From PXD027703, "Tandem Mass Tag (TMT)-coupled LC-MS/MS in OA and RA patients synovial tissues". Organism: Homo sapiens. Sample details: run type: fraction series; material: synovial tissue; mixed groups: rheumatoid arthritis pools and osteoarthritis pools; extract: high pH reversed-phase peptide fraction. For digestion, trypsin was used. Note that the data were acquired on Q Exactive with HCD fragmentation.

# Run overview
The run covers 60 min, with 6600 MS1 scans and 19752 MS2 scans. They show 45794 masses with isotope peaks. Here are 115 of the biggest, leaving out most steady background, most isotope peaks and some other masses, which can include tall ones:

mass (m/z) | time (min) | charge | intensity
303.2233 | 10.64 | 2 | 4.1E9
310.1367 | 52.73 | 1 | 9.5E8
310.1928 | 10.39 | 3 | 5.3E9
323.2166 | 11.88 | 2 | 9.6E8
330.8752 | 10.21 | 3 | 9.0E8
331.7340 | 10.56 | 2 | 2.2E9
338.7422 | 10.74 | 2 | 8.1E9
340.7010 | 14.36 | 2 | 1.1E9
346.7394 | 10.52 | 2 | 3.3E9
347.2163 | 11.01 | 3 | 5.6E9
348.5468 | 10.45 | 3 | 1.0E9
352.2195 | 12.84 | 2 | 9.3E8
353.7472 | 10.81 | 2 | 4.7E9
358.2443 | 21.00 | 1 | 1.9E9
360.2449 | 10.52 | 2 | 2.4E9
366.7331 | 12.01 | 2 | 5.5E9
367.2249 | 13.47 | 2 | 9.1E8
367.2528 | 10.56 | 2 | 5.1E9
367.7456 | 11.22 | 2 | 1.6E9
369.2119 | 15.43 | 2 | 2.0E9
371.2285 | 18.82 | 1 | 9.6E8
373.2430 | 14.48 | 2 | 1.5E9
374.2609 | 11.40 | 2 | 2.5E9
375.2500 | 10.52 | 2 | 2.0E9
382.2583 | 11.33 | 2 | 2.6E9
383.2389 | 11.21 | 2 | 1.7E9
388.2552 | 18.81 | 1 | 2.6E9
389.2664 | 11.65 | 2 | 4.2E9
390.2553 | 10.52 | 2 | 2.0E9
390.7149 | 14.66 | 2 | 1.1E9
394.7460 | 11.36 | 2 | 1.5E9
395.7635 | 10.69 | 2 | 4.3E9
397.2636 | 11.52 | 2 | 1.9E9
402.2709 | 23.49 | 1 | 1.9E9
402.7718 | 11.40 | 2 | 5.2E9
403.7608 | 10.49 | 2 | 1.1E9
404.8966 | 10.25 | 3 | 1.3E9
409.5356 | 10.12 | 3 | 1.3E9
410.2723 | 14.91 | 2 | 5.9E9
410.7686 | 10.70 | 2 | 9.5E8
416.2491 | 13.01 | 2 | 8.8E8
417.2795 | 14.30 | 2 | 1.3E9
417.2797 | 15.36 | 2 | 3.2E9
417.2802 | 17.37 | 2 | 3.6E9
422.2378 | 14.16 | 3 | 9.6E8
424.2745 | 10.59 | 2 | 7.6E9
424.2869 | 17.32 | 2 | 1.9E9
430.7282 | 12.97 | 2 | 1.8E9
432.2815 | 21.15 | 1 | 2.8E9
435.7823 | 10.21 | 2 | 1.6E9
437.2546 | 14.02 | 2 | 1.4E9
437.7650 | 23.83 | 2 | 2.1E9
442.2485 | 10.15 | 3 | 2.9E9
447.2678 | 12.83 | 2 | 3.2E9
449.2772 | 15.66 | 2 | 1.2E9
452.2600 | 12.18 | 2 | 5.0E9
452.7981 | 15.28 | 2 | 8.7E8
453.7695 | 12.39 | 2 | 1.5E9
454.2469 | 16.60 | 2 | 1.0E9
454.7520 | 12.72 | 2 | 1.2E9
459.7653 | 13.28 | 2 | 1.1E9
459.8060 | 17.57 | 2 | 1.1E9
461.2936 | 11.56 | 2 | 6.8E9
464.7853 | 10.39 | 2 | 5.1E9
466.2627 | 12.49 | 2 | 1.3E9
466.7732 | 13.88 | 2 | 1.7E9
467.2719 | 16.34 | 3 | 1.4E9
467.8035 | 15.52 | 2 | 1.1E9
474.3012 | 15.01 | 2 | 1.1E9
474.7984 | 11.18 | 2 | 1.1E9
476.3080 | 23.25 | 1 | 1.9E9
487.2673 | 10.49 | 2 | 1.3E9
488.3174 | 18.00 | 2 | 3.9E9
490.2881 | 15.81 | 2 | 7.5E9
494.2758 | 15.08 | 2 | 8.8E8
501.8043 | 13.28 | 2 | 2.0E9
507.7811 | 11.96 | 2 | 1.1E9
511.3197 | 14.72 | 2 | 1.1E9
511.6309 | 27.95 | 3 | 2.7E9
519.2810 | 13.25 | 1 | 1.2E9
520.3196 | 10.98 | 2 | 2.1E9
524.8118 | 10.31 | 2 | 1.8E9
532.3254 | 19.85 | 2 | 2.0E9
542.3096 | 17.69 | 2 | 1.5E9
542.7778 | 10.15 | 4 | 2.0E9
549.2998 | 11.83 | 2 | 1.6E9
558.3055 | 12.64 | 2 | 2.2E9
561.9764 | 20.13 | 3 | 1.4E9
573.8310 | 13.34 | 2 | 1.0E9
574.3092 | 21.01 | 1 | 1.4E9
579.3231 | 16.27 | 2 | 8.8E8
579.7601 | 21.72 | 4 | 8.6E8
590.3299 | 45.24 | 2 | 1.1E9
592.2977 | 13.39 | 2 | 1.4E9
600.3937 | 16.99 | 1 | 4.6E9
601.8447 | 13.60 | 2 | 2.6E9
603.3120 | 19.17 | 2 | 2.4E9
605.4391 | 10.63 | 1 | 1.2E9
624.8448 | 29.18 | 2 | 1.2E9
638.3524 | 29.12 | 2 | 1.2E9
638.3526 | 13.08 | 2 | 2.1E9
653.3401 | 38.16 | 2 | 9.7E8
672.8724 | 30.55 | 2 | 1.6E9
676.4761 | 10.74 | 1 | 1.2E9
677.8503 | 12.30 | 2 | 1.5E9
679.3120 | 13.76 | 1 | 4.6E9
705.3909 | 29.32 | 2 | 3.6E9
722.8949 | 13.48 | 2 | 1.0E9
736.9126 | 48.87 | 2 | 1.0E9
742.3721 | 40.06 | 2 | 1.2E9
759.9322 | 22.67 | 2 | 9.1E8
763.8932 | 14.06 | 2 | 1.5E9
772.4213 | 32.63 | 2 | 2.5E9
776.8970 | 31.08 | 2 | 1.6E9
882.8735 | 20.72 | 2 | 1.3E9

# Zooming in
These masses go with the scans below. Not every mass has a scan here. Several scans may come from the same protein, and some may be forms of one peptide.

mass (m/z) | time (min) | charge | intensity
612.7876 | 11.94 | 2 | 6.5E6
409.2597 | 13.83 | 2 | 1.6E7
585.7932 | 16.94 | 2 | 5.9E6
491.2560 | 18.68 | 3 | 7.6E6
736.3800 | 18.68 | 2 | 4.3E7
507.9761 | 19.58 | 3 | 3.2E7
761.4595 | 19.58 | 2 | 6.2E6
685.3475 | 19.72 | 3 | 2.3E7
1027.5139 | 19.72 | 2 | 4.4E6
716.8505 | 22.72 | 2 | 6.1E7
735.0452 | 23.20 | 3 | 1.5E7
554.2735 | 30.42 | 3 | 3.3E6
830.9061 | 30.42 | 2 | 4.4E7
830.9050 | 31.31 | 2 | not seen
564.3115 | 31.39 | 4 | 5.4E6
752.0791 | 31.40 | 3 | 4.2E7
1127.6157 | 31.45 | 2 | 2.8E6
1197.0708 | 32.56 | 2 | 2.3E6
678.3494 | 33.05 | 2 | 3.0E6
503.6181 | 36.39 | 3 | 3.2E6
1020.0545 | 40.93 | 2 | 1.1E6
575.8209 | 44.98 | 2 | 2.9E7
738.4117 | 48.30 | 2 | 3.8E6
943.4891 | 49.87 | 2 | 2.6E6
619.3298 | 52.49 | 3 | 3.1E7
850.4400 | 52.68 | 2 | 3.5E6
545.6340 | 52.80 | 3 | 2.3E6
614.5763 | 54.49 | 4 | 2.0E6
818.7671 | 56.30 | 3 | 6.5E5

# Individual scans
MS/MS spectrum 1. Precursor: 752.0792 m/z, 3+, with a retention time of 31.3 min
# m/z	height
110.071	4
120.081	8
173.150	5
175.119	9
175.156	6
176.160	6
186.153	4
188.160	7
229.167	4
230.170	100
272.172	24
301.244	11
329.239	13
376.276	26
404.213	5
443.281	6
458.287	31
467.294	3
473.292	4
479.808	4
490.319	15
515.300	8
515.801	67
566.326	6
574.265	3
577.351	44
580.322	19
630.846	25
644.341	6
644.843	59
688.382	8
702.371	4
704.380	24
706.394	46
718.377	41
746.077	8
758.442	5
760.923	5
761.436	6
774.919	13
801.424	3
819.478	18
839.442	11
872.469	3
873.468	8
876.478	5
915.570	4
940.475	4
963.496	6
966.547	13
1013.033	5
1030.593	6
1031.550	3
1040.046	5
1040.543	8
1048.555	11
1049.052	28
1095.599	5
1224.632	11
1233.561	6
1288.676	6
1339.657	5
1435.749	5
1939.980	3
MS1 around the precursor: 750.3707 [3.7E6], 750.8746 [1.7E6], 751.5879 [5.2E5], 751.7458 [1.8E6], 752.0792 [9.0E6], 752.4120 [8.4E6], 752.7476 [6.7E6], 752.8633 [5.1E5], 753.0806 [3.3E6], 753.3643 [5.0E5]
Possible identities: {"(+229.16)-VNK(+229.16)DDEEFIESNK(+229.16)": "high"}
Identified fragments: 120.081 = imm F | 230.170 = whole tag | 301.244 = a(1) | 329.239 = b(1) | 376.276 = y(1) | 443.281 = b(2) | 458.287 = b(4)²⁺ | 473.292 = y(2)-NH3 | 490.319 = y(2) | 515.801 = b(5)²⁺ | 577.351 = y(3) | 580.322 = b(6)²⁺ | 644.843 = b(7)²⁺ | 688.382 = y(4)-H2O | 706.394 = y(4) | 718.377 = b(8)²⁺ | 746.077 = p-H2O³⁺ | 774.919 = b(9)²⁺ | 819.478 = y(5) | 839.442 = b(10)²⁺ | 915.570 = b(4) | 963.496 = y(12)²⁺ | 966.547 = y(6) | 1030.593 = b(5) | 1095.599 = y(7) | 1224.632 = y(8) | 1288.676 = b(7) | 1339.657 = y(9) | 1435.749 = b(8)

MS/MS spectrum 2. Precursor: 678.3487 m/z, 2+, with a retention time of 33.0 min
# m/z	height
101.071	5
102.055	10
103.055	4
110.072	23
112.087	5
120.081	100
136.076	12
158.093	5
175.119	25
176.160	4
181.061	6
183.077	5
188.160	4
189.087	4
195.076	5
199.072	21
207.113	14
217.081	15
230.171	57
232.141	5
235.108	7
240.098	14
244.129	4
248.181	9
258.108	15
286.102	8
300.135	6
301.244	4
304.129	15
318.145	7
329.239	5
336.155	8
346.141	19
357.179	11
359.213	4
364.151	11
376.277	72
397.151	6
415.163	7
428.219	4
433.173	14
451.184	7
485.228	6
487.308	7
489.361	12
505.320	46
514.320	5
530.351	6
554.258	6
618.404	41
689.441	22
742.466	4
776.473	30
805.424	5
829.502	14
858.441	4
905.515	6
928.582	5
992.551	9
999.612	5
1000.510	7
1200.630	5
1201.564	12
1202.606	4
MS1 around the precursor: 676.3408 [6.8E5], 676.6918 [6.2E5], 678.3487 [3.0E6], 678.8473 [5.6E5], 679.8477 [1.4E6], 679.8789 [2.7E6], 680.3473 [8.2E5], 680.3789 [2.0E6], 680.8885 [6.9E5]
Possible identities: {"(+42.01)-SSFSESALEK(+229.16)": "high"}
Identified fragments: 102.055 = a(1) | 120.081 = imm F | 189.087 = a(2) | 199.072 = b(2)-H2O | 207.113 = SF-CO internal | 217.081 = b(2) | 230.171 = whole tag | 235.108 = SF internal | 336.155 = a(3) | 346.141 = b(3)-H2O | 364.151 = b(3) | 376.277 = y(1) | 433.173 = b(4)-H2O | 451.184 = b(4) | 487.308 = y(2)-H2O | 505.320 = y(2) | 618.404 = y(3) | 689.441 = y(4) | 776.473 = y(5) | 905.515 = y(6) | 992.551 = y(7)

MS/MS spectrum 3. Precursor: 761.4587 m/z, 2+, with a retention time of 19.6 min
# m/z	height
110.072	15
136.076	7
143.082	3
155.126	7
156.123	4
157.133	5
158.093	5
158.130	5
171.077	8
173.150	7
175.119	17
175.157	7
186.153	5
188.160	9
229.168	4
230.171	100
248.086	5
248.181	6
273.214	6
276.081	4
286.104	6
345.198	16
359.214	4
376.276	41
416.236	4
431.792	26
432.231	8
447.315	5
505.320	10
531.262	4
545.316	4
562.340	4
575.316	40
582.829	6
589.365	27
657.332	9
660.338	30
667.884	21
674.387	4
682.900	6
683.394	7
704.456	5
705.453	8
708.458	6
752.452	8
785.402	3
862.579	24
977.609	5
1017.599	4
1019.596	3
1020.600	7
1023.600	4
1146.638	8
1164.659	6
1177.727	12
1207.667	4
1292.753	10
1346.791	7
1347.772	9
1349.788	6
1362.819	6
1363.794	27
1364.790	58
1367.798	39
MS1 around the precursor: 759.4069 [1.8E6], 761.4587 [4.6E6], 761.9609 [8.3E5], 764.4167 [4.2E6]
Possible identities: {"(+229.16)-DSLDK(+229.16)EK(+229.16)": "high"}
Identified fragments: 230.171 = whole tag | 345.198 = b(1) | 376.276 = y(1) | 432.231 = b(2) | 505.320 = y(2) | 545.316 = b(3) | 589.365 = y(6)²⁺ | 660.338 = b(4) | 752.452 = p-H2O²⁺ | 862.579 = y(3) | 977.609 = y(4) | 1017.599 = b(5) | 1146.638 = b(6) | 1177.727 = y(6)

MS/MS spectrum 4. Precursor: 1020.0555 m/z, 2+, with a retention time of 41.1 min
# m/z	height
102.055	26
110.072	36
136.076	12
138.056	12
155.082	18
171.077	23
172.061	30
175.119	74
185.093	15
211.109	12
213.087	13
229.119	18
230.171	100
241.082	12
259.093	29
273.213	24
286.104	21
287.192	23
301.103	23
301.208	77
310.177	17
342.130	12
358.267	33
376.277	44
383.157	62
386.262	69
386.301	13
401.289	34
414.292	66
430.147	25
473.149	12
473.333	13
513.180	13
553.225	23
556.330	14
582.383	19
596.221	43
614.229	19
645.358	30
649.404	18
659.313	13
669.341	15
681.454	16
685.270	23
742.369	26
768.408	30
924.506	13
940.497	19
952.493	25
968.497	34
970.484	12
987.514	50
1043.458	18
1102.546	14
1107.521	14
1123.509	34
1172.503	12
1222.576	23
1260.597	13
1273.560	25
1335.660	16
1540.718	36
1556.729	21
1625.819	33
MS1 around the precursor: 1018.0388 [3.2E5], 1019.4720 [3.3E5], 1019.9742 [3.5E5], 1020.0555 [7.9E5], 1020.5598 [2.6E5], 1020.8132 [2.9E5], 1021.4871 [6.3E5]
Possible identities: {"(+229.16)-ALPAVQQN(+0.98)NLDEDLIR": "high"}
Identified fragments: 102.055 = imm E | 175.119 = y(1) | 230.171 = whole tag | 273.213 = a(1) | 301.208 = b(1) | 386.301 = a(2) | 401.289 = y(3) | 414.292 = b(2) | 582.383 = b(4) | 645.358 = y(5) | 681.454 = b(5) | 742.369 = y(6)-H2O | 970.484 = y(8)-NH3 | 987.514 = y(8) | 1102.546 = y(9) | 1625.819 = y(14)

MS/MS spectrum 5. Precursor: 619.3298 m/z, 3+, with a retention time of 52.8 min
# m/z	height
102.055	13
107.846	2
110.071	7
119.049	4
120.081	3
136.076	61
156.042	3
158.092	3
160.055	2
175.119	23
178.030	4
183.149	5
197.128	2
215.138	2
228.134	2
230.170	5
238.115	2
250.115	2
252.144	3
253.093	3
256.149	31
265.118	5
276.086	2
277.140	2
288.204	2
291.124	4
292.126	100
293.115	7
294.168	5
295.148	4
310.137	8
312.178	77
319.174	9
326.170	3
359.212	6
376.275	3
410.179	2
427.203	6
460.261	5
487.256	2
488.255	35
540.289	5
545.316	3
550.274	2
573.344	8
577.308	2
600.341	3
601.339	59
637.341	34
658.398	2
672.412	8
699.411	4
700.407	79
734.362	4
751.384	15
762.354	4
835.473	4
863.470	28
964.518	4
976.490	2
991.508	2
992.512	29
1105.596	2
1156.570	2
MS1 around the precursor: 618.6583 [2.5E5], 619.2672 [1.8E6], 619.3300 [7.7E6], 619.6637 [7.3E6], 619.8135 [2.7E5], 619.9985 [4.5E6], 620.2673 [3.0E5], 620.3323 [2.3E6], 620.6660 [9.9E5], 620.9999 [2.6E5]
Possible identities: {"(+229.16)-EELVYELNPLDHR": "high"}
Identified fragments: 102.055 = imm E | 110.071 = imm H | 136.076 = imm Y | 158.092 = y(1)-NH3 | 175.119 = y(1) | 228.134 = LN internal | 230.170 = whole tag | 253.093 = DH internal | 265.118 = YE-CO internal | 293.115 = YE internal | 294.168 = y(2)-H2O | 295.148 = y(2)-NH3 | 312.178 = y(2) | 319.174 = y(5)²⁺ | 326.170 = PLD internal | 359.212 = b(1) | 410.179 = y(3)-NH3 | 427.203 = y(3) | 460.261 = a(2) | 488.255 = b(2) | 540.289 = y(4) | 573.344 = a(3) | 601.339 = b(3) | 637.341 = y(5) | 672.412 = a(4) | 700.407 = b(4) | 734.362 = y(6)-NH3 | 751.384 = y(6) | 835.473 = a(5) | 863.470 = b(5) | 964.518 = a(6) | 976.490 = y(8)-NH3 | 992.512 = b(6) | 1105.596 = b(7) | 1156.570 = y(9)

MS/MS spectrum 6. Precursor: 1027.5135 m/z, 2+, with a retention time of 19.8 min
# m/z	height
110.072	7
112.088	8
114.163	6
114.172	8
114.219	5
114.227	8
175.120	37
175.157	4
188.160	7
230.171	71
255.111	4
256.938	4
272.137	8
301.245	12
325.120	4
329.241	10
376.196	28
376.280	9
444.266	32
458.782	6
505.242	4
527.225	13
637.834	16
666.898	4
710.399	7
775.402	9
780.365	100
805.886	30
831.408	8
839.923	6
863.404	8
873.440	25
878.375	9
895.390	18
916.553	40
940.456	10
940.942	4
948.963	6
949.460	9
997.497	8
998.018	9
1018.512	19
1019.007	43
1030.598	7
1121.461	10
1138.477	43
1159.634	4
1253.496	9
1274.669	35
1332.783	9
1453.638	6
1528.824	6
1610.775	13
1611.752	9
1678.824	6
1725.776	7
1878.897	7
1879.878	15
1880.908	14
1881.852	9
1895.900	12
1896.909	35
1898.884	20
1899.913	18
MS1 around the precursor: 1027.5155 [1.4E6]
Possible identities: {"(+229.16)-VDK(+229.16)DNEDFQESNR": "high"}
Identified fragments: 112.088 = imm R-NH3 | 175.120 = y(1) | 230.171 = whole tag | 272.137 = y(2)-NH3 | 301.245 = a(1) | 329.241 = b(1) | 376.196 = y(3) | 444.266 = b(2) | 505.242 = y(4) | 637.834 = b(7)²⁺ | 775.402 = b(9)²⁺ | 780.365 = y(6) | 805.886 = y(11)²⁺ | 831.408 = b(10)-NH3²⁺ | 839.923 = b(10)²⁺ | 863.404 = y(12)²⁺ | 878.375 = y(7)-NH3 | 895.390 = y(7) | 916.553 = b(4) | 940.456 = b(12)²⁺ | 1018.512 = p-H2O²⁺ | 1019.007 = p-NH3²⁺ | 1030.598 = b(5) | 1121.461 = y(9)-NH3 | 1138.477 = y(9) | 1159.634 = b(6) | 1253.496 = y(10) | 1274.669 = b(7) | 1610.775 = y(11) | 1678.824 = b(10) | 1725.776 = y(12) | 1879.878 = b(12)

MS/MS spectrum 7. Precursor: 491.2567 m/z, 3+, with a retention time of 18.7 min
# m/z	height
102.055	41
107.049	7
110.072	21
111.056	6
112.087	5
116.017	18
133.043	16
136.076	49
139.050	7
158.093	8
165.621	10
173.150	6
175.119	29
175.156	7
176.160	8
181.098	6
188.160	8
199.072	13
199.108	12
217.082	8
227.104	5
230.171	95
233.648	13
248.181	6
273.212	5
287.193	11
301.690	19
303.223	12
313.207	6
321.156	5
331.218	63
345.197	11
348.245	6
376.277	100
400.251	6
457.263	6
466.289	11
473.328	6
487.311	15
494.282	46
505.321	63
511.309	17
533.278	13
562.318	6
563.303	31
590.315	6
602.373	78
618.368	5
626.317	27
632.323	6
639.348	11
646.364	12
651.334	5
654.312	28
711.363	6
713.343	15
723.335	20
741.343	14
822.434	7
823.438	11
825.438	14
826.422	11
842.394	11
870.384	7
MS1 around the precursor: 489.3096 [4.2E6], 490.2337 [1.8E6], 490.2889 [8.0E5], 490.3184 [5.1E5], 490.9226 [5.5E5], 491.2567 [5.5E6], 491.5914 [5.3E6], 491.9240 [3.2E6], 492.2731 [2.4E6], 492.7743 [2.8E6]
Possible identities: {"(+229.16)-TYC(+57.02)SEPEK(+229.16)": "high"}
Identified fragments: 102.055 = imm E | 133.043 = imm C(cam) | 136.076 = imm Y | 199.072 = SE-H2O internal | 199.108 = EP-CO internal | 217.082 = SE internal | 227.104 = EP internal | 230.171 = whole tag | 301.690 = y(3)²⁺ | 303.223 = a(1) | 331.218 = b(1) | 376.277 = y(1) | 466.289 = a(2) | 487.311 = y(2)-H2O | 494.282 = b(2) | 505.321 = y(2) | 602.373 = y(3) | 626.317 = a(3) | 654.312 = b(3) | 723.335 = b(4)-H2O | 741.343 = b(4) | 842.394 = a(5) | 870.384 = b(5)

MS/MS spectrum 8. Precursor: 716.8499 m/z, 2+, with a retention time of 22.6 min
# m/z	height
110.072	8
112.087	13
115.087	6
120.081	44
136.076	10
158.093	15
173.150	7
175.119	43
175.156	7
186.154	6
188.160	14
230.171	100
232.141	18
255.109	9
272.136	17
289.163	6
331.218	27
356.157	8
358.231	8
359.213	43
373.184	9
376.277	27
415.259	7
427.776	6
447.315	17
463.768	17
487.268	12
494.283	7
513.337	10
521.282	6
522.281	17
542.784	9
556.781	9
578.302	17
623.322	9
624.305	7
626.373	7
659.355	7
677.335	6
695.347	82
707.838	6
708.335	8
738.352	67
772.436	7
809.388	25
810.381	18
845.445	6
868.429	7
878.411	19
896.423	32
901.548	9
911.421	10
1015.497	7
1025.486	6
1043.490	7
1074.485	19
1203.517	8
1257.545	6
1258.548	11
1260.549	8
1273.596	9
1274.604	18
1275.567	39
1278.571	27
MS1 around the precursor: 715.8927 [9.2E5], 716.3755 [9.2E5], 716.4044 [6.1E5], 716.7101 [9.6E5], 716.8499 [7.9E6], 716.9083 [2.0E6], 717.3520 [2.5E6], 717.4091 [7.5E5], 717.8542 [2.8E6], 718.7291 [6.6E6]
Possible identities: {"(+229.16)-EYTDASFTNR": "high"}
Identified fragments: 112.087 = imm R-NH3 | 120.081 = imm F | 136.076 = imm Y | 158.093 = y(1)-NH3 | 175.119 = y(1) | 230.171 = whole tag | 272.136 = y(2)-NH3 | 289.163 = y(2) | 331.218 = a(1) | 359.213 = b(1) | 373.184 = y(3)-NH3 | 494.283 = a(2) | 522.281 = b(2) | 623.322 = b(3) | 624.305 = y(5) | 677.335 = y(6)-H2O | 695.347 = y(6) | 707.838 = p-H2O²⁺ | 708.335 = p-NH3²⁺ | 738.352 = b(4) | 809.388 = b(5) | 810.381 = y(7) | 868.429 = a(6) | 878.411 = b(6)-H2O | 896.423 = b(6) | 911.421 = y(8) | 1015.497 = a(7) | 1025.486 = b(7)-H2O | 1043.490 = b(7) | 1074.485 = y(9)

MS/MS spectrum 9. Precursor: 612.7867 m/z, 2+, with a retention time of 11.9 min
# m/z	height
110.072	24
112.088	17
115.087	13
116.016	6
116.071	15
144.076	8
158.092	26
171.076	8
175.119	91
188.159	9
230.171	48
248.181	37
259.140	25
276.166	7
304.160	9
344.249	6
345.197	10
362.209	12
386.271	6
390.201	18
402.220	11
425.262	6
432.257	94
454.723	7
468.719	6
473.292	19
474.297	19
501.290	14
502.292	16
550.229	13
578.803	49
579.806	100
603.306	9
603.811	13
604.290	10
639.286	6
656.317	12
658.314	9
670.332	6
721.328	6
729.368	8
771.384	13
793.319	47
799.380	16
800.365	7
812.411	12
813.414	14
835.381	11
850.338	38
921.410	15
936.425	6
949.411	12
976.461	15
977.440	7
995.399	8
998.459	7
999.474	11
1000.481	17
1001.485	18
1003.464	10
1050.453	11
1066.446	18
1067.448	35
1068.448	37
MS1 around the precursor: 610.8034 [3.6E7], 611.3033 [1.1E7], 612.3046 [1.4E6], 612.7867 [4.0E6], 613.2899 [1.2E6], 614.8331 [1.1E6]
Possible identities: {"(+229.16)-C(+57.02)C(+57.02)QDGVTR": "high"}
Identified fragments: 112.088 = imm R-NH3 | 158.092 = y(1)-NH3 | 175.119 = y(1) | 230.171 = whole tag | 259.140 = y(2)-NH3 | 276.166 = y(2) | 362.209 = a(1) | 390.201 = b(1) | 432.257 = y(4) | 550.229 = b(2) | 658.314 = y(6)-NH3 | 793.319 = b(4) | 835.381 = y(7) | 850.338 = b(5) | 921.410 = a(6) | 949.411 = b(6) | 1050.453 = b(7)

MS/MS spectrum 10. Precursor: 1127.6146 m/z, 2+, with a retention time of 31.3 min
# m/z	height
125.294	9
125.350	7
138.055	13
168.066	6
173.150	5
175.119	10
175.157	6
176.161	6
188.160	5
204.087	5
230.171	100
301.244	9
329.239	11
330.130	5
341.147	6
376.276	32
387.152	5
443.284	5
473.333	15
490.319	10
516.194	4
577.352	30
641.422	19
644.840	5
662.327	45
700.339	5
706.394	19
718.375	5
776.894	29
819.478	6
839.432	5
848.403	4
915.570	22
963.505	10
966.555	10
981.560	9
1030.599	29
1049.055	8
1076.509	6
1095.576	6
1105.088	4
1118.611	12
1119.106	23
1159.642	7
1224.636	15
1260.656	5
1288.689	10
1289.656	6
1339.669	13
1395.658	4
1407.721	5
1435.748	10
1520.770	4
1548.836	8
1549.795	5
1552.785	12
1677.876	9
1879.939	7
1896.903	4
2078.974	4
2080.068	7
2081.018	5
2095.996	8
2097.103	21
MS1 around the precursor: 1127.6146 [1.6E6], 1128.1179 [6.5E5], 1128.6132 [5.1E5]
The same neutral mass as scan 1, at another charge and at about the same time. The peaks in common include scan 1's y(3), y(4), y(5), y(6), y(7), y(8), y(9) and y(12)²⁺.
Possible identities: {"(+229.16)-VNK(+229.16)DDEEFIESNK(+229.16)": "high"}
Identified fragments: 230.171 = whole tag | 301.244 = a(1) | 329.239 = b(1) | 376.276 = y(1) | 443.284 = b(2) | 490.319 = y(2) | 577.352 = y(3) | 644.840 = b(7)²⁺ | 706.394 = y(4) | 718.375 = b(8)²⁺ | 819.478 = y(5) | 839.432 = b(10)²⁺ | 915.570 = b(4) | 963.505 = y(12)²⁺ | 966.555 = y(6) | 1030.599 = b(5) | 1095.576 = y(7) | 1118.611 = p-H2O²⁺ | 1119.106 = p-NH3²⁺ | 1159.642 = b(6) | 1224.636 = y(8) | 1288.689 = b(7) | 1339.669 = y(9) | 1435.748 = b(8) | 1548.836 = b(9) | 1677.876 = b(10)

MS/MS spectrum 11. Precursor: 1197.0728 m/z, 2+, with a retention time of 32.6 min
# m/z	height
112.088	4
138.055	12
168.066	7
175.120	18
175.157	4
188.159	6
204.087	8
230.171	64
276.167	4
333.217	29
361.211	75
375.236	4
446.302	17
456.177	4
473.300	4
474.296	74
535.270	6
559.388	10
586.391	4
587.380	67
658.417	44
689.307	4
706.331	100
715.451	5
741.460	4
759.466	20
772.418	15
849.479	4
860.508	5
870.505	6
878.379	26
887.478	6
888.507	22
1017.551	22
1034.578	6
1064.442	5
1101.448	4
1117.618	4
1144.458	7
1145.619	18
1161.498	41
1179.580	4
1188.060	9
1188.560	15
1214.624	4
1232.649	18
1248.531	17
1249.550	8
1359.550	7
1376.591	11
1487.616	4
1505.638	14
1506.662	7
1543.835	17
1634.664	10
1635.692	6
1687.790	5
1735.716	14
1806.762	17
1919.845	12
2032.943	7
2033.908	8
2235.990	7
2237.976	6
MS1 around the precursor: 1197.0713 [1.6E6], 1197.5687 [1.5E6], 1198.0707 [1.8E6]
Possible identities: {"(+229.16)-MLLATEEQSPGEGDGNC(+57.02)VTR": "high"}
Identified fragments: 112.088 = imm R-NH3 | 175.120 = y(1) | 230.171 = whole tag | 276.167 = y(2) | 333.217 = a(1) | 361.211 = b(1) | 375.236 = y(3) | 446.302 = a(2) | 474.296 = b(2) | 535.270 = y(4) | 559.388 = a(3) | 587.380 = b(3) | 658.417 = b(4) | 689.307 = y(6)-NH3 | 706.331 = y(6) | 741.460 = b(5)-H2O | 759.466 = b(5) | 860.508 = a(6) | 870.505 = b(6)-H2O | 878.379 = y(8) | 888.507 = b(6) | 1017.551 = b(7) | 1064.442 = y(10) | 1117.618 = a(8) | 1145.619 = b(8) | 1161.498 = y(11) | 1188.060 = p-H2O²⁺ | 1188.560 = p-NH3²⁺ | 1214.624 = b(9)-H2O | 1232.649 = b(9) | 1248.531 = y(12) | 1376.591 = y(13) | 1487.616 = y(14)-H2O | 1505.638 = y(14) | 1634.664 = y(15) | 1735.716 = y(16) | 1806.762 = y(17) | 1919.845 = y(18) | 2032.943 = y(19)

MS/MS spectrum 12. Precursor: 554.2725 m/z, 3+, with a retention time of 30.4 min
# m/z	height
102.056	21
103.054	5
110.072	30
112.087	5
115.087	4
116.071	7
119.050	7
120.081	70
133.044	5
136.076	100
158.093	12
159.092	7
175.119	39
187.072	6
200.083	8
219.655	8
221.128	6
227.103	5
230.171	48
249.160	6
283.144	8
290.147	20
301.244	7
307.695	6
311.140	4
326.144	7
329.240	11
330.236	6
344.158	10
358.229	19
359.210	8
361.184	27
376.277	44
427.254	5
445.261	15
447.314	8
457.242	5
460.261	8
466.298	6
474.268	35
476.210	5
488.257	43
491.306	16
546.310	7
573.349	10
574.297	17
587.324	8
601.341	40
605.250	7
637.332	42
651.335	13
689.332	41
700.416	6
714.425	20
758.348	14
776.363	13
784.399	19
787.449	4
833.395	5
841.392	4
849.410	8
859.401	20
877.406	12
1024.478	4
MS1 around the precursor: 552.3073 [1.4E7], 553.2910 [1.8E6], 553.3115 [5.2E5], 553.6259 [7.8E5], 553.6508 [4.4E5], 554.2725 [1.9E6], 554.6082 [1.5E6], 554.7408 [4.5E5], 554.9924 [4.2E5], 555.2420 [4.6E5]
Possible identities: {"(+229.16)-QSEDSTFYLGER": "high"}
Identified fragments: 102.056 = imm E | 112.087 = imm R-NH3 | 120.081 = imm F | 136.076 = imm Y | 158.093 = y(1)-NH3 | 175.119 = y(1) | 187.072 = GE internal | 230.171 = whole tag | 283.144 = FY-CO internal | 311.140 = FY internal | 330.236 = a(1) | 344.158 = y(3)-NH3 | 358.229 = b(1) | 361.184 = y(3) | 427.254 = b(2)-H2O | 445.261 = b(2) | 457.242 = y(4)-NH3 | 474.268 = y(4) | 546.310 = a(3) | 637.332 = y(5) | 689.332 = b(4) | 758.348 = b(5)-H2O | 776.363 = b(5) | 784.399 = y(6) | 859.401 = b(6)-H2O | 877.406 = b(6) | 1024.478 = b(7)

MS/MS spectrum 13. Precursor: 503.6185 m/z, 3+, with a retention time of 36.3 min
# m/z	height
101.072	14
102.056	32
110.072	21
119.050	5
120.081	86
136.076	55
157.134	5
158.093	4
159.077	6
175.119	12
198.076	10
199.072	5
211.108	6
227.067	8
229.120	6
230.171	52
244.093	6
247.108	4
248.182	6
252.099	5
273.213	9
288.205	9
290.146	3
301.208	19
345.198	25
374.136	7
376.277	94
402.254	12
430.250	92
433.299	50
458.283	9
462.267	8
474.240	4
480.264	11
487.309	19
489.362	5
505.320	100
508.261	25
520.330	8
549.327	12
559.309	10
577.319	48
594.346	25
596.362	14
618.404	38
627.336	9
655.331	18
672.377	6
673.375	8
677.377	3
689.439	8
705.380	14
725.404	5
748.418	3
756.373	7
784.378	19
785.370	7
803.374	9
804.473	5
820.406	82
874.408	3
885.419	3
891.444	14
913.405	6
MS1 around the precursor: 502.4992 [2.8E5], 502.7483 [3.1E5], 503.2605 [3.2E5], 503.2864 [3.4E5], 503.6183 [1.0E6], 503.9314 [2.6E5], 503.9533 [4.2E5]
Possible identities: {"(+229.16)-AEFQDALEK(+229.16)": "high"}
Identified fragments: 101.072 = imm Q | 102.056 = imm E | 120.081 = imm F | 230.171 = whole tag | 244.093 = QD internal | 273.213 = a(1) | 301.208 = b(1) | 376.277 = y(1) | 402.254 = a(2) | 430.250 = b(2) | 487.309 = y(2)-H2O | 505.320 = y(2) | 549.327 = a(3) | 559.309 = b(3)-H2O | 577.319 = b(3) | 618.404 = y(3) | 689.439 = y(4) | 705.380 = b(4) | 803.374 = b(5)-NH3 | 804.473 = y(5) | 820.406 = b(5) | 891.444 = b(6)

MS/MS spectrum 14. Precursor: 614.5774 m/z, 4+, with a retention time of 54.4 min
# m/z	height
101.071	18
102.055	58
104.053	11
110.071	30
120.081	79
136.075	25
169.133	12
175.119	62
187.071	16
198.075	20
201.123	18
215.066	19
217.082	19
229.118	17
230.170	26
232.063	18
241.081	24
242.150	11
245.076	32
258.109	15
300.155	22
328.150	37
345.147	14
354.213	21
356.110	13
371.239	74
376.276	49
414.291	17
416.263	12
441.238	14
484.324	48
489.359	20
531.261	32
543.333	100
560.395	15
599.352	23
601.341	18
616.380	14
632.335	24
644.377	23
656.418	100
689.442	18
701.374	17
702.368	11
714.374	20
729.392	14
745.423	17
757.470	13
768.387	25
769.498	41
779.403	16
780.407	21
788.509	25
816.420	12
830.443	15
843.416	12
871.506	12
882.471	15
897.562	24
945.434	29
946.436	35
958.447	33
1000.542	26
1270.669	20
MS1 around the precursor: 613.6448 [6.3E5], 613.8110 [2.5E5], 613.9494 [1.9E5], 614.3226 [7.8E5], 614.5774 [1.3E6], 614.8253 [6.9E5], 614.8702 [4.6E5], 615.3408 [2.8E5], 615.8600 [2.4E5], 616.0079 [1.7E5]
Possible identities: {"(+229.16)-ALEILQEEDLIDEDDIPVR at M+1": "high"}
Identified fragments: 101.071 = imm Q | 102.055 = imm E | 175.119 = y(1) | 230.170 = whole tag | 354.213 = y(3)-NH3 | 371.239 = y(3) | 414.291 = b(2) | 484.324 = y(4) | 543.333 = b(3) | 599.352 = y(5) | 656.418 = b(4) | 714.374 = y(6) | 769.498 = b(5) | 843.416 = y(7) | 897.562 = b(6) | 958.447 = y(8) | 1270.669 = b(9)

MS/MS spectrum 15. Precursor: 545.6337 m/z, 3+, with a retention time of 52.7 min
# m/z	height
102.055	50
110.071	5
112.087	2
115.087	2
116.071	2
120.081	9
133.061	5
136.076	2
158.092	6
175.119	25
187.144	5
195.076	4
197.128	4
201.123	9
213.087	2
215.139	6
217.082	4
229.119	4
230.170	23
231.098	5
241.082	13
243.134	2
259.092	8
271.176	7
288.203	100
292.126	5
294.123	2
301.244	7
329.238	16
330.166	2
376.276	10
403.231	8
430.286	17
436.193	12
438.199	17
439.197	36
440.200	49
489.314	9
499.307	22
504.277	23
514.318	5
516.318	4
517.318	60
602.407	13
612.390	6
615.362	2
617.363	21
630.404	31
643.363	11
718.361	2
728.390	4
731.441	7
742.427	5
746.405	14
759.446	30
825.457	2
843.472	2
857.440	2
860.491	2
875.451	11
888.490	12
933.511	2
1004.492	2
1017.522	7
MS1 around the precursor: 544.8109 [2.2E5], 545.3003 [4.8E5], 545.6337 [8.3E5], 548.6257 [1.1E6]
Possible identities: {"(+229.16)-VTSLEEELTDLR at M+1": "high"}
Identified fragments: 102.055 = imm E | 112.087 = imm R-NH3 | 158.092 = y(1)-NH3 | 175.119 = y(1) | 187.144 = LT-CO internal | 197.128 = LT-H2O internal | 201.123 = SL internal | 215.139 = LT internal | 217.082 = TD internal | 229.119 = DL internal | 230.170 = whole tag | 231.098 = EE-CO internal | 241.082 = EE-H2O internal | 243.134 = LE internal | 259.092 = EE internal | 271.176 = y(2)-NH3 | 288.203 = y(2) | 301.244 = a(1) | 329.238 = b(1) | 330.166 = SLE internal | 403.231 = y(3) | 430.286 = b(2) | 499.307 = b(3)-H2O | 504.277 = y(4) | 517.318 = b(3) | 602.407 = a(4) | 612.390 = b(4)-H2O | 617.363 = y(5) | 630.404 = b(4) | 728.390 = y(6)-H2O | 746.405 = y(6) | 759.446 = b(5) | 857.440 = y(7)-H2O | 860.491 = a(6) | 875.451 = y(7) | 888.490 = b(6) | 1004.492 = y(8) | 1017.522 = b(7)

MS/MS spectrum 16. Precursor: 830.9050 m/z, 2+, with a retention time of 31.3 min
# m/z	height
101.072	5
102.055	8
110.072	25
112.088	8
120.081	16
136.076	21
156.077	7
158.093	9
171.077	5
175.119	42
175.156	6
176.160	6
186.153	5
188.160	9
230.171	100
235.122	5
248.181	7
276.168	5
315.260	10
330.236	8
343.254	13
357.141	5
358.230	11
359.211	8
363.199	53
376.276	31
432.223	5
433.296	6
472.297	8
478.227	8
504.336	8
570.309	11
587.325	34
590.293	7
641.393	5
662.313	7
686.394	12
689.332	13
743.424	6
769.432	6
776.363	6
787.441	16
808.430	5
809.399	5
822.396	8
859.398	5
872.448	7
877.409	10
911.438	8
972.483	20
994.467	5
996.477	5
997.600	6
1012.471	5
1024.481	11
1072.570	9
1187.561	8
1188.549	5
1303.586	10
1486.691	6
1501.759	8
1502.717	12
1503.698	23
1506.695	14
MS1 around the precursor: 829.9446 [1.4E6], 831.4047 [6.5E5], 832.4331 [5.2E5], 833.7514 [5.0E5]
The same neutral mass as scan 12, in a different charge state. Shared peaks include scan 12's b(1), b(4), b(5), b(6), b(7) and y(1).
Possible identities: {"(+229.16)-QSEDSTFYLGER": "high"}
Identified fragments: 101.072 = imm Q | 102.055 = imm E | 112.088 = imm R-NH3 | 120.081 = imm F | 136.076 = imm Y | 158.093 = y(1)-NH3 | 175.119 = y(1) | 230.171 = whole tag | 330.236 = a(1) | 358.230 = b(1) | 478.227 = y(8)-NH3²⁺ | 689.332 = b(4) | 776.363 = b(5) | 822.396 = p-NH3²⁺ | 859.398 = b(6)-H2O | 877.409 = b(6) | 972.483 = y(8) | 1024.481 = b(7) | 1303.586 = y(11) | 1486.691 = b(11)

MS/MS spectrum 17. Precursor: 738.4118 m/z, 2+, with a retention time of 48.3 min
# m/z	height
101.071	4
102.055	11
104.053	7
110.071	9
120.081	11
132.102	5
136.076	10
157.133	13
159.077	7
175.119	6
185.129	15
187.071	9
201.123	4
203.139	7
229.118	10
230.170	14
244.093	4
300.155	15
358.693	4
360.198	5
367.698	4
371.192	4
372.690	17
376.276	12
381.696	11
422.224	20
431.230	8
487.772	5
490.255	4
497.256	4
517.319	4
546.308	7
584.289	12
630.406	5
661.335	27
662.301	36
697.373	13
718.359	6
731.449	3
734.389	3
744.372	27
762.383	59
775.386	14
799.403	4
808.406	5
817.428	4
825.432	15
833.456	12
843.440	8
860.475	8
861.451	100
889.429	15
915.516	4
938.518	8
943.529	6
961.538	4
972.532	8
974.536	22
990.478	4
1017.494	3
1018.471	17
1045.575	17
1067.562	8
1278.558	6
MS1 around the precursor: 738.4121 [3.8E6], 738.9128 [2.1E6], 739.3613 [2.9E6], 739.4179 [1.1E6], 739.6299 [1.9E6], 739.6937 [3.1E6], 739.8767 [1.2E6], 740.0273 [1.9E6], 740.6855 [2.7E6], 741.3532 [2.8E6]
Possible identities: {"(+229.16)-STQDTVIALDAL": "high"}
Identified fragments: 101.071 = imm Q | 132.102 = y(1) | 185.129 = y(2)-H2O | 203.139 = y(2) | 230.170 = whole tag | 300.155 = y(3)-H2O | 371.192 = ALDA internal | 546.308 = b(3) | 661.335 = b(4) | 734.389 = a(5) | 744.372 = b(5)-H2O | 762.383 = b(5) | 833.456 = a(6) | 843.440 = b(6)-H2O | 861.451 = b(6) | 974.536 = b(7) | 1045.575 = b(8)

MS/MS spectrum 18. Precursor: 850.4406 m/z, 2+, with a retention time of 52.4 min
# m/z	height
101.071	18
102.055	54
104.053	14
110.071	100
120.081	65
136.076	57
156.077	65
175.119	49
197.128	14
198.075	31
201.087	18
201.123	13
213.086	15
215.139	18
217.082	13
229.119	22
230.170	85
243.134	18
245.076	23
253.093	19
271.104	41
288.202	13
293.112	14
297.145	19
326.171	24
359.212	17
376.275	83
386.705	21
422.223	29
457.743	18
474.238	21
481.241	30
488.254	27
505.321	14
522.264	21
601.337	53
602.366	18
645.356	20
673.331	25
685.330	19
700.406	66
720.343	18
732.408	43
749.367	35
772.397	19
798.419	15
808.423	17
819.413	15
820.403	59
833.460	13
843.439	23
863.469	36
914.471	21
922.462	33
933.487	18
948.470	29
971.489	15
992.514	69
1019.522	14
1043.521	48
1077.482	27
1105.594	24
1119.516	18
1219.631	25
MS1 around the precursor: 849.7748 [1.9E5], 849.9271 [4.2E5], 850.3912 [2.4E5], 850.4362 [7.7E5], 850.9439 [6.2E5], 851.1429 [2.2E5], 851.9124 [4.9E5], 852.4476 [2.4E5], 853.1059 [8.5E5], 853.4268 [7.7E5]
Against scan 5, the neutral mass is about 156.10 Da lighter. Shared peaks include that scan's b(1), b(2), b(3), b(4), b(5), b(6) and b(7). Moved by the same mass: that scan's y(2) to 156.077 (y(1) here), y(3) to 271.104 (y(2) here), y(5) to 481.241 (y(4) here).
Possible identities: {"(+229.16)-EELVYELNPLDH": "high"}
Identified fragments: 102.055 = imm E | 110.071 = imm H | 136.076 = imm Y | 156.077 = y(1) | 230.170 = whole tag | 253.093 = y(2)-H2O | 271.104 = y(2) | 326.171 = PLD internal | 359.212 = b(1) | 481.241 = y(4) | 488.254 = b(2) | 601.337 = b(3) | 700.406 = b(4) | 863.469 = b(5) | 992.514 = b(6) | 1105.594 = b(7) | 1219.631 = b(8)

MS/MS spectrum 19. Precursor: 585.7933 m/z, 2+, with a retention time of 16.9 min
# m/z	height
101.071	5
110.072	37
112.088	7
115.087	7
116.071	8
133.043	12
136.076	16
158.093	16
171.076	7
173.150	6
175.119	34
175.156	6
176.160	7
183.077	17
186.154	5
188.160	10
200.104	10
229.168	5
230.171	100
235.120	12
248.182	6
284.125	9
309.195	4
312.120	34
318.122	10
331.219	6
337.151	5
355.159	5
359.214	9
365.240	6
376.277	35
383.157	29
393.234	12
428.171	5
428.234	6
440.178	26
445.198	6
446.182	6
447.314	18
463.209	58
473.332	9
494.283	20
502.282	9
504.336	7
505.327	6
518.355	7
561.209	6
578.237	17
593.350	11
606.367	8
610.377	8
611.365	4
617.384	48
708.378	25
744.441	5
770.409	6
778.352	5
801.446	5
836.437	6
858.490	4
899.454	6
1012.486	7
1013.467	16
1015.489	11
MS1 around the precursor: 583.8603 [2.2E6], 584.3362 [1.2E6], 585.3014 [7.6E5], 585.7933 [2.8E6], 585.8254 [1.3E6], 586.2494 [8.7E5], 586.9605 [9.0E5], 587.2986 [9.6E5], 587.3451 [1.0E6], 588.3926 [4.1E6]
Possible identities: {"(+229.16)-YTVN(+0.98)QC(+57.02)R": "high"}
Identified fragments: 101.071 = imm Q | 112.088 = imm R-NH3 | 133.043 = imm C(cam) | 136.076 = imm Y | 158.093 = y(1)-NH3 | 175.119 = y(1) | 230.171 = whole tag | 318.122 = y(2)-NH3 | 365.240 = a(1) | 393.234 = b(1) | 445.198 = y(3)-H2O | 446.182 = y(3)-NH3 | 463.209 = y(3) | 494.283 = b(2) | 561.209 = y(4)-NH3 | 578.237 = y(4) | 593.350 = b(3) | 708.378 = b(4) | 778.352 = y(6) | 836.437 = b(5)

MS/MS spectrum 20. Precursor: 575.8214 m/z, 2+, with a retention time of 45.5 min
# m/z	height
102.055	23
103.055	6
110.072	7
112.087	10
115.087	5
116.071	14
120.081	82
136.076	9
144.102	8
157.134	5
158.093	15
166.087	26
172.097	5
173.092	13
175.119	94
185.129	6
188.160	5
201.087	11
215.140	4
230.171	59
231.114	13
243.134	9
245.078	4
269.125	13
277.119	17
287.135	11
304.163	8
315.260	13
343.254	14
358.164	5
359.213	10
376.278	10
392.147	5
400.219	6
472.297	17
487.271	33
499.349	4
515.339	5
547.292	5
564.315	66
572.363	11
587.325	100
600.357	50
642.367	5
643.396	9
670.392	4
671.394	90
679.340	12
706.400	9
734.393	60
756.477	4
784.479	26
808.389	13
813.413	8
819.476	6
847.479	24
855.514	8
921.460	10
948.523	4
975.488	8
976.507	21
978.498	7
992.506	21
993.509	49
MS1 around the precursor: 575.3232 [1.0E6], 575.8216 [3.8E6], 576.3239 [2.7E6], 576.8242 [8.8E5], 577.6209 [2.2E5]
Possible identities: {"(+229.16)-IEDFLER": "high"}
Identified fragments: 102.055 = imm E | 112.087 = imm R-NH3 | 120.081 = imm F | 158.093 = y(1)-NH3 | 175.119 = y(1) | 215.140 = LE-CO internal | 230.171 = whole tag | 243.134 = LE internal | 245.078 = ED internal | 287.135 = y(2)-NH3 | 304.163 = y(2) | 315.260 = a(1) | 343.254 = b(1) | 392.147 = EDF internal | 400.219 = y(3)-NH3 | 472.297 = b(2) | 547.292 = y(4)-NH3 | 564.315 = y(4) | 587.325 = b(3) | 679.340 = y(5) | 706.400 = a(4) | 734.393 = b(4) | 808.389 = y(6) | 847.479 = b(5)

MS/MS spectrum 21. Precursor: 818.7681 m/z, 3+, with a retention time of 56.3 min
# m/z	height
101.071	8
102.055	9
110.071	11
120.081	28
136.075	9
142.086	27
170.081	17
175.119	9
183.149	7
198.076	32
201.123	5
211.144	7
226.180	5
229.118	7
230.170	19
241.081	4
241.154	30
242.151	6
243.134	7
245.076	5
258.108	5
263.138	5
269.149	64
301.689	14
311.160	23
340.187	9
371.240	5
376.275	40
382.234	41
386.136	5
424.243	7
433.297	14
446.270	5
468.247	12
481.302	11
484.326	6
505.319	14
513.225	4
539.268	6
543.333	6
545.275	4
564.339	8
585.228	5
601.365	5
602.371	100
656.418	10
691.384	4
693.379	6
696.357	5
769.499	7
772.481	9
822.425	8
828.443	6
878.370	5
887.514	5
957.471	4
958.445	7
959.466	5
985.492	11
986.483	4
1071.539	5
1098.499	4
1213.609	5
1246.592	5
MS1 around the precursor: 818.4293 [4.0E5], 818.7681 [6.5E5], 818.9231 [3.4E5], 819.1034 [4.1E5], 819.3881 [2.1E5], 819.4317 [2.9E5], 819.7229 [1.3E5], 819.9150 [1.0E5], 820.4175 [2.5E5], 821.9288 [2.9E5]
Possible identities: {"(+229.16)-ALEILQEEDLIDEDDIPVR": "fairly high"}
Identified fragments: 101.071 = imm Q | 102.055 = imm E | 175.119 = y(1) | 230.170 = whole tag | 371.240 = y(3) | 484.326 = y(4) | 543.333 = b(3) | 656.418 = b(4) | 769.499 = b(5) | 958.445 = y(8) | 1071.539 = y(9)

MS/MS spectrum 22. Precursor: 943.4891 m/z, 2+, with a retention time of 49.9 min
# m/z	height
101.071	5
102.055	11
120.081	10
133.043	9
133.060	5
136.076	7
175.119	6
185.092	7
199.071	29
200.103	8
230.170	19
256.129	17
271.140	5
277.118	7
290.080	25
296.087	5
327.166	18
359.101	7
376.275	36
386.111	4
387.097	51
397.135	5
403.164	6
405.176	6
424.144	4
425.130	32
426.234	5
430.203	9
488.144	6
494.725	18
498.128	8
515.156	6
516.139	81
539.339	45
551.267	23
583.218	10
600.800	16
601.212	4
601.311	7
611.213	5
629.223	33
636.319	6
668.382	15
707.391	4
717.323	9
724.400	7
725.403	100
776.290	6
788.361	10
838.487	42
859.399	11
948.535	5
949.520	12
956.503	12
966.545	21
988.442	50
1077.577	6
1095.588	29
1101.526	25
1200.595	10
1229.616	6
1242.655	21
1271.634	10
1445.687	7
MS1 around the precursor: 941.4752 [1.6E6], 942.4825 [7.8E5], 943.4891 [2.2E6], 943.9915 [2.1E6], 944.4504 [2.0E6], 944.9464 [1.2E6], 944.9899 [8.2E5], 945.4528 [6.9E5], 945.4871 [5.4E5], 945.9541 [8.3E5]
Possible identities: {"(+229.16)-NEEDAAELVALAQAVN": "fairly high"}
Identified fragments: 101.071 = imm Q | 102.055 = imm E | 133.060 = y(1) | 230.170 = whole tag | 717.323 = b(4) | 788.361 = b(5) | 859.399 = b(6) | 988.442 = b(7) | 1101.526 = b(8) | 1200.595 = b(9) | 1271.634 = b(10)

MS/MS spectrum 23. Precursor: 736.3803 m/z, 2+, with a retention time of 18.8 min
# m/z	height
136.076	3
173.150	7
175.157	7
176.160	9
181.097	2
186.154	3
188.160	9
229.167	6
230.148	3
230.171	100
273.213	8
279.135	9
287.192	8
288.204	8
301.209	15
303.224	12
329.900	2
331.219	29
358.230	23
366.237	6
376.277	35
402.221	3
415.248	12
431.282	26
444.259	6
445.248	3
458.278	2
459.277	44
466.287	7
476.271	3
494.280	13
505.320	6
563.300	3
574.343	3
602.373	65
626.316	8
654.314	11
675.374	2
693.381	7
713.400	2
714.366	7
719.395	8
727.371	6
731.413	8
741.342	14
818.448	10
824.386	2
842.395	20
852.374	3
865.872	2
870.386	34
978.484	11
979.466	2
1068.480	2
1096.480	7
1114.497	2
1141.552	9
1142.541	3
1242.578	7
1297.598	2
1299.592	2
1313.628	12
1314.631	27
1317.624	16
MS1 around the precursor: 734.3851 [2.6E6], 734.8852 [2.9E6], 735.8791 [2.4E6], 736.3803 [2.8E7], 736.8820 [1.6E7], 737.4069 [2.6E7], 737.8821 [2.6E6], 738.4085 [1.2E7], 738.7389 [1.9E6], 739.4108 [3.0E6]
The same neutral mass as scan 7, in a different charge state and at about the same time. Shared peaks include that scan's b(1), b(2), b(3), b(4), b(5), y(1), y(2) and y(3).
Possible identities: {"(+229.16)-TYC(+57.02)SEPEK(+229.16)": "high"}
Identified fragments: 136.076 = imm Y | 230.171 = whole tag | 303.224 = a(1) | 331.219 = b(1) | 376.277 = y(1) | 466.287 = a(2) | 476.271 = b(2)-H2O | 494.280 = b(2) | 505.320 = y(2) | 602.373 = y(3) | 626.316 = a(3) | 654.314 = b(3) | 713.400 = y(4)-H2O | 727.371 = p-H2O²⁺ | 731.413 = y(4) | 741.342 = b(4) | 818.448 = y(5) | 842.395 = a(5) | 852.374 = b(5)-H2O | 870.386 = b(5) | 978.484 = y(6) | 1096.480 = b(7) | 1141.552 = y(7)

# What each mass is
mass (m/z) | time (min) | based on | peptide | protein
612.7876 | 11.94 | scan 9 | (+229.16)-C(+57.02)C(+57.02)QDGVTR | C4A (or a close relative)
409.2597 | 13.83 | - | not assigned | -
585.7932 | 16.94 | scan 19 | (+229.16)-YTVN(+0.98)QC(+57.02)R | CP
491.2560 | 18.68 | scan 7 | (+229.16)-TYC(+57.02)SEPEK(+229.16) | CP
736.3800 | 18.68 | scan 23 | (+229.16)-TYC(+57.02)SEPEK(+229.16) | CP
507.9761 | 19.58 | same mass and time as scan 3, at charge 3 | (+229.16)-DSLDK(+229.16)EK(+229.16) | CP
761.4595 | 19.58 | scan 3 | (+229.16)-DSLDK(+229.16)EK(+229.16) | CP
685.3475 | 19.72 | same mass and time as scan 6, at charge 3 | (+229.16)-VDK(+229.16)DNEDFQESNR | CP
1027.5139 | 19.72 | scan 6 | (+229.16)-VDK(+229.16)DNEDFQESNR | CP
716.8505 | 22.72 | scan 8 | (+229.16)-EYTDASFTNR | CP
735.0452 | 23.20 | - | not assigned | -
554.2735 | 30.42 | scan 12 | (+229.16)-QSEDSTFYLGER | CP
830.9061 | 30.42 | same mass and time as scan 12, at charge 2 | (+229.16)-QSEDSTFYLGER | CP
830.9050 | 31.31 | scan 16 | (+229.16)-QSEDSTFYLGER | CP
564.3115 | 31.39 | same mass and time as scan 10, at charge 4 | (+229.16)-VNK(+229.16)DDEEFIESNK(+229.16) | CP
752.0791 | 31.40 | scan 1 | (+229.16)-VNK(+229.16)DDEEFIESNK(+229.16) | CP
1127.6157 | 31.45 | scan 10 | (+229.16)-VNK(+229.16)DDEEFIESNK(+229.16) | CP
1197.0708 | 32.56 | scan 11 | (+229.16)-MLLATEEQSPGEGDGNC(+57.02)VTR | CP
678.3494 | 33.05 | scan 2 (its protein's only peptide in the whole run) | (+42.01)-SSFSESALEK(+229.16) | RPRD1B (rests on one peptide)
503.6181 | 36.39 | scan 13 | (+229.16)-AEFQDALEK(+229.16) | C4A (or a close relative)
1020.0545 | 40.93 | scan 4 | (+229.16)-ALPAVQQN(+0.98)NLDEDLIR | UBA1
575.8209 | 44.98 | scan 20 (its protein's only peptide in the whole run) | (+229.16)-IEDFLER | RPS9 (rests on one peptide)
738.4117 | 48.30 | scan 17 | (+229.16)-STQDTVIALDAL | C4A (or a close relative)
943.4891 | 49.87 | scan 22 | (+229.16)-NEEDAAELVALAQAVN | UBA1
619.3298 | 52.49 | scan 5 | (+229.16)-EELVYELNPLDHR | C4A (or a close relative)
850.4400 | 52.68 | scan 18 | (+229.16)-EELVYELNPLDH | C4A (or a close relative)
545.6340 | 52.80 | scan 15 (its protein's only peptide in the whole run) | (+229.16)-VTSLEEELTDLR at M+1 | FKBP15 (rests on one peptide)
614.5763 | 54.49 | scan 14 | (+229.16)-ALEILQEEDLIDEDDIPVR at M+1 | C4A (or a close relative)
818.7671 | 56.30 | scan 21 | (+229.16)-ALEILQEEDLIDEDDIPVR | C4A (or a close relative)

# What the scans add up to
- Scans 1, 3, 6, 7, 8, 10, 11, 12, 16, 19 and 23: 8 peptides of Ceruloplasmin (CP, P00450). These scans cover residues 158-177, 203-209, 238-258, 427-436, 713-719, 721-732 and 945-957 of its 1065 residues.
- Scans 4 and 22: 2 peptides of Ubiquitin-like modifier-activating enzyme 1 (UBA1, P22314). These scans cover residues 351-366 and 369-384 of its 1058 residues.
- Scans 5, 9, 13, 14, 17, 18 and 21: 6 peptides of Complement C4-A (C4A, P0C0L4). These scans cover residues 317-325, 702-709, 757-775, 942-954 and 1301-1312 of its 1744 residues. Each could also come from a close relative.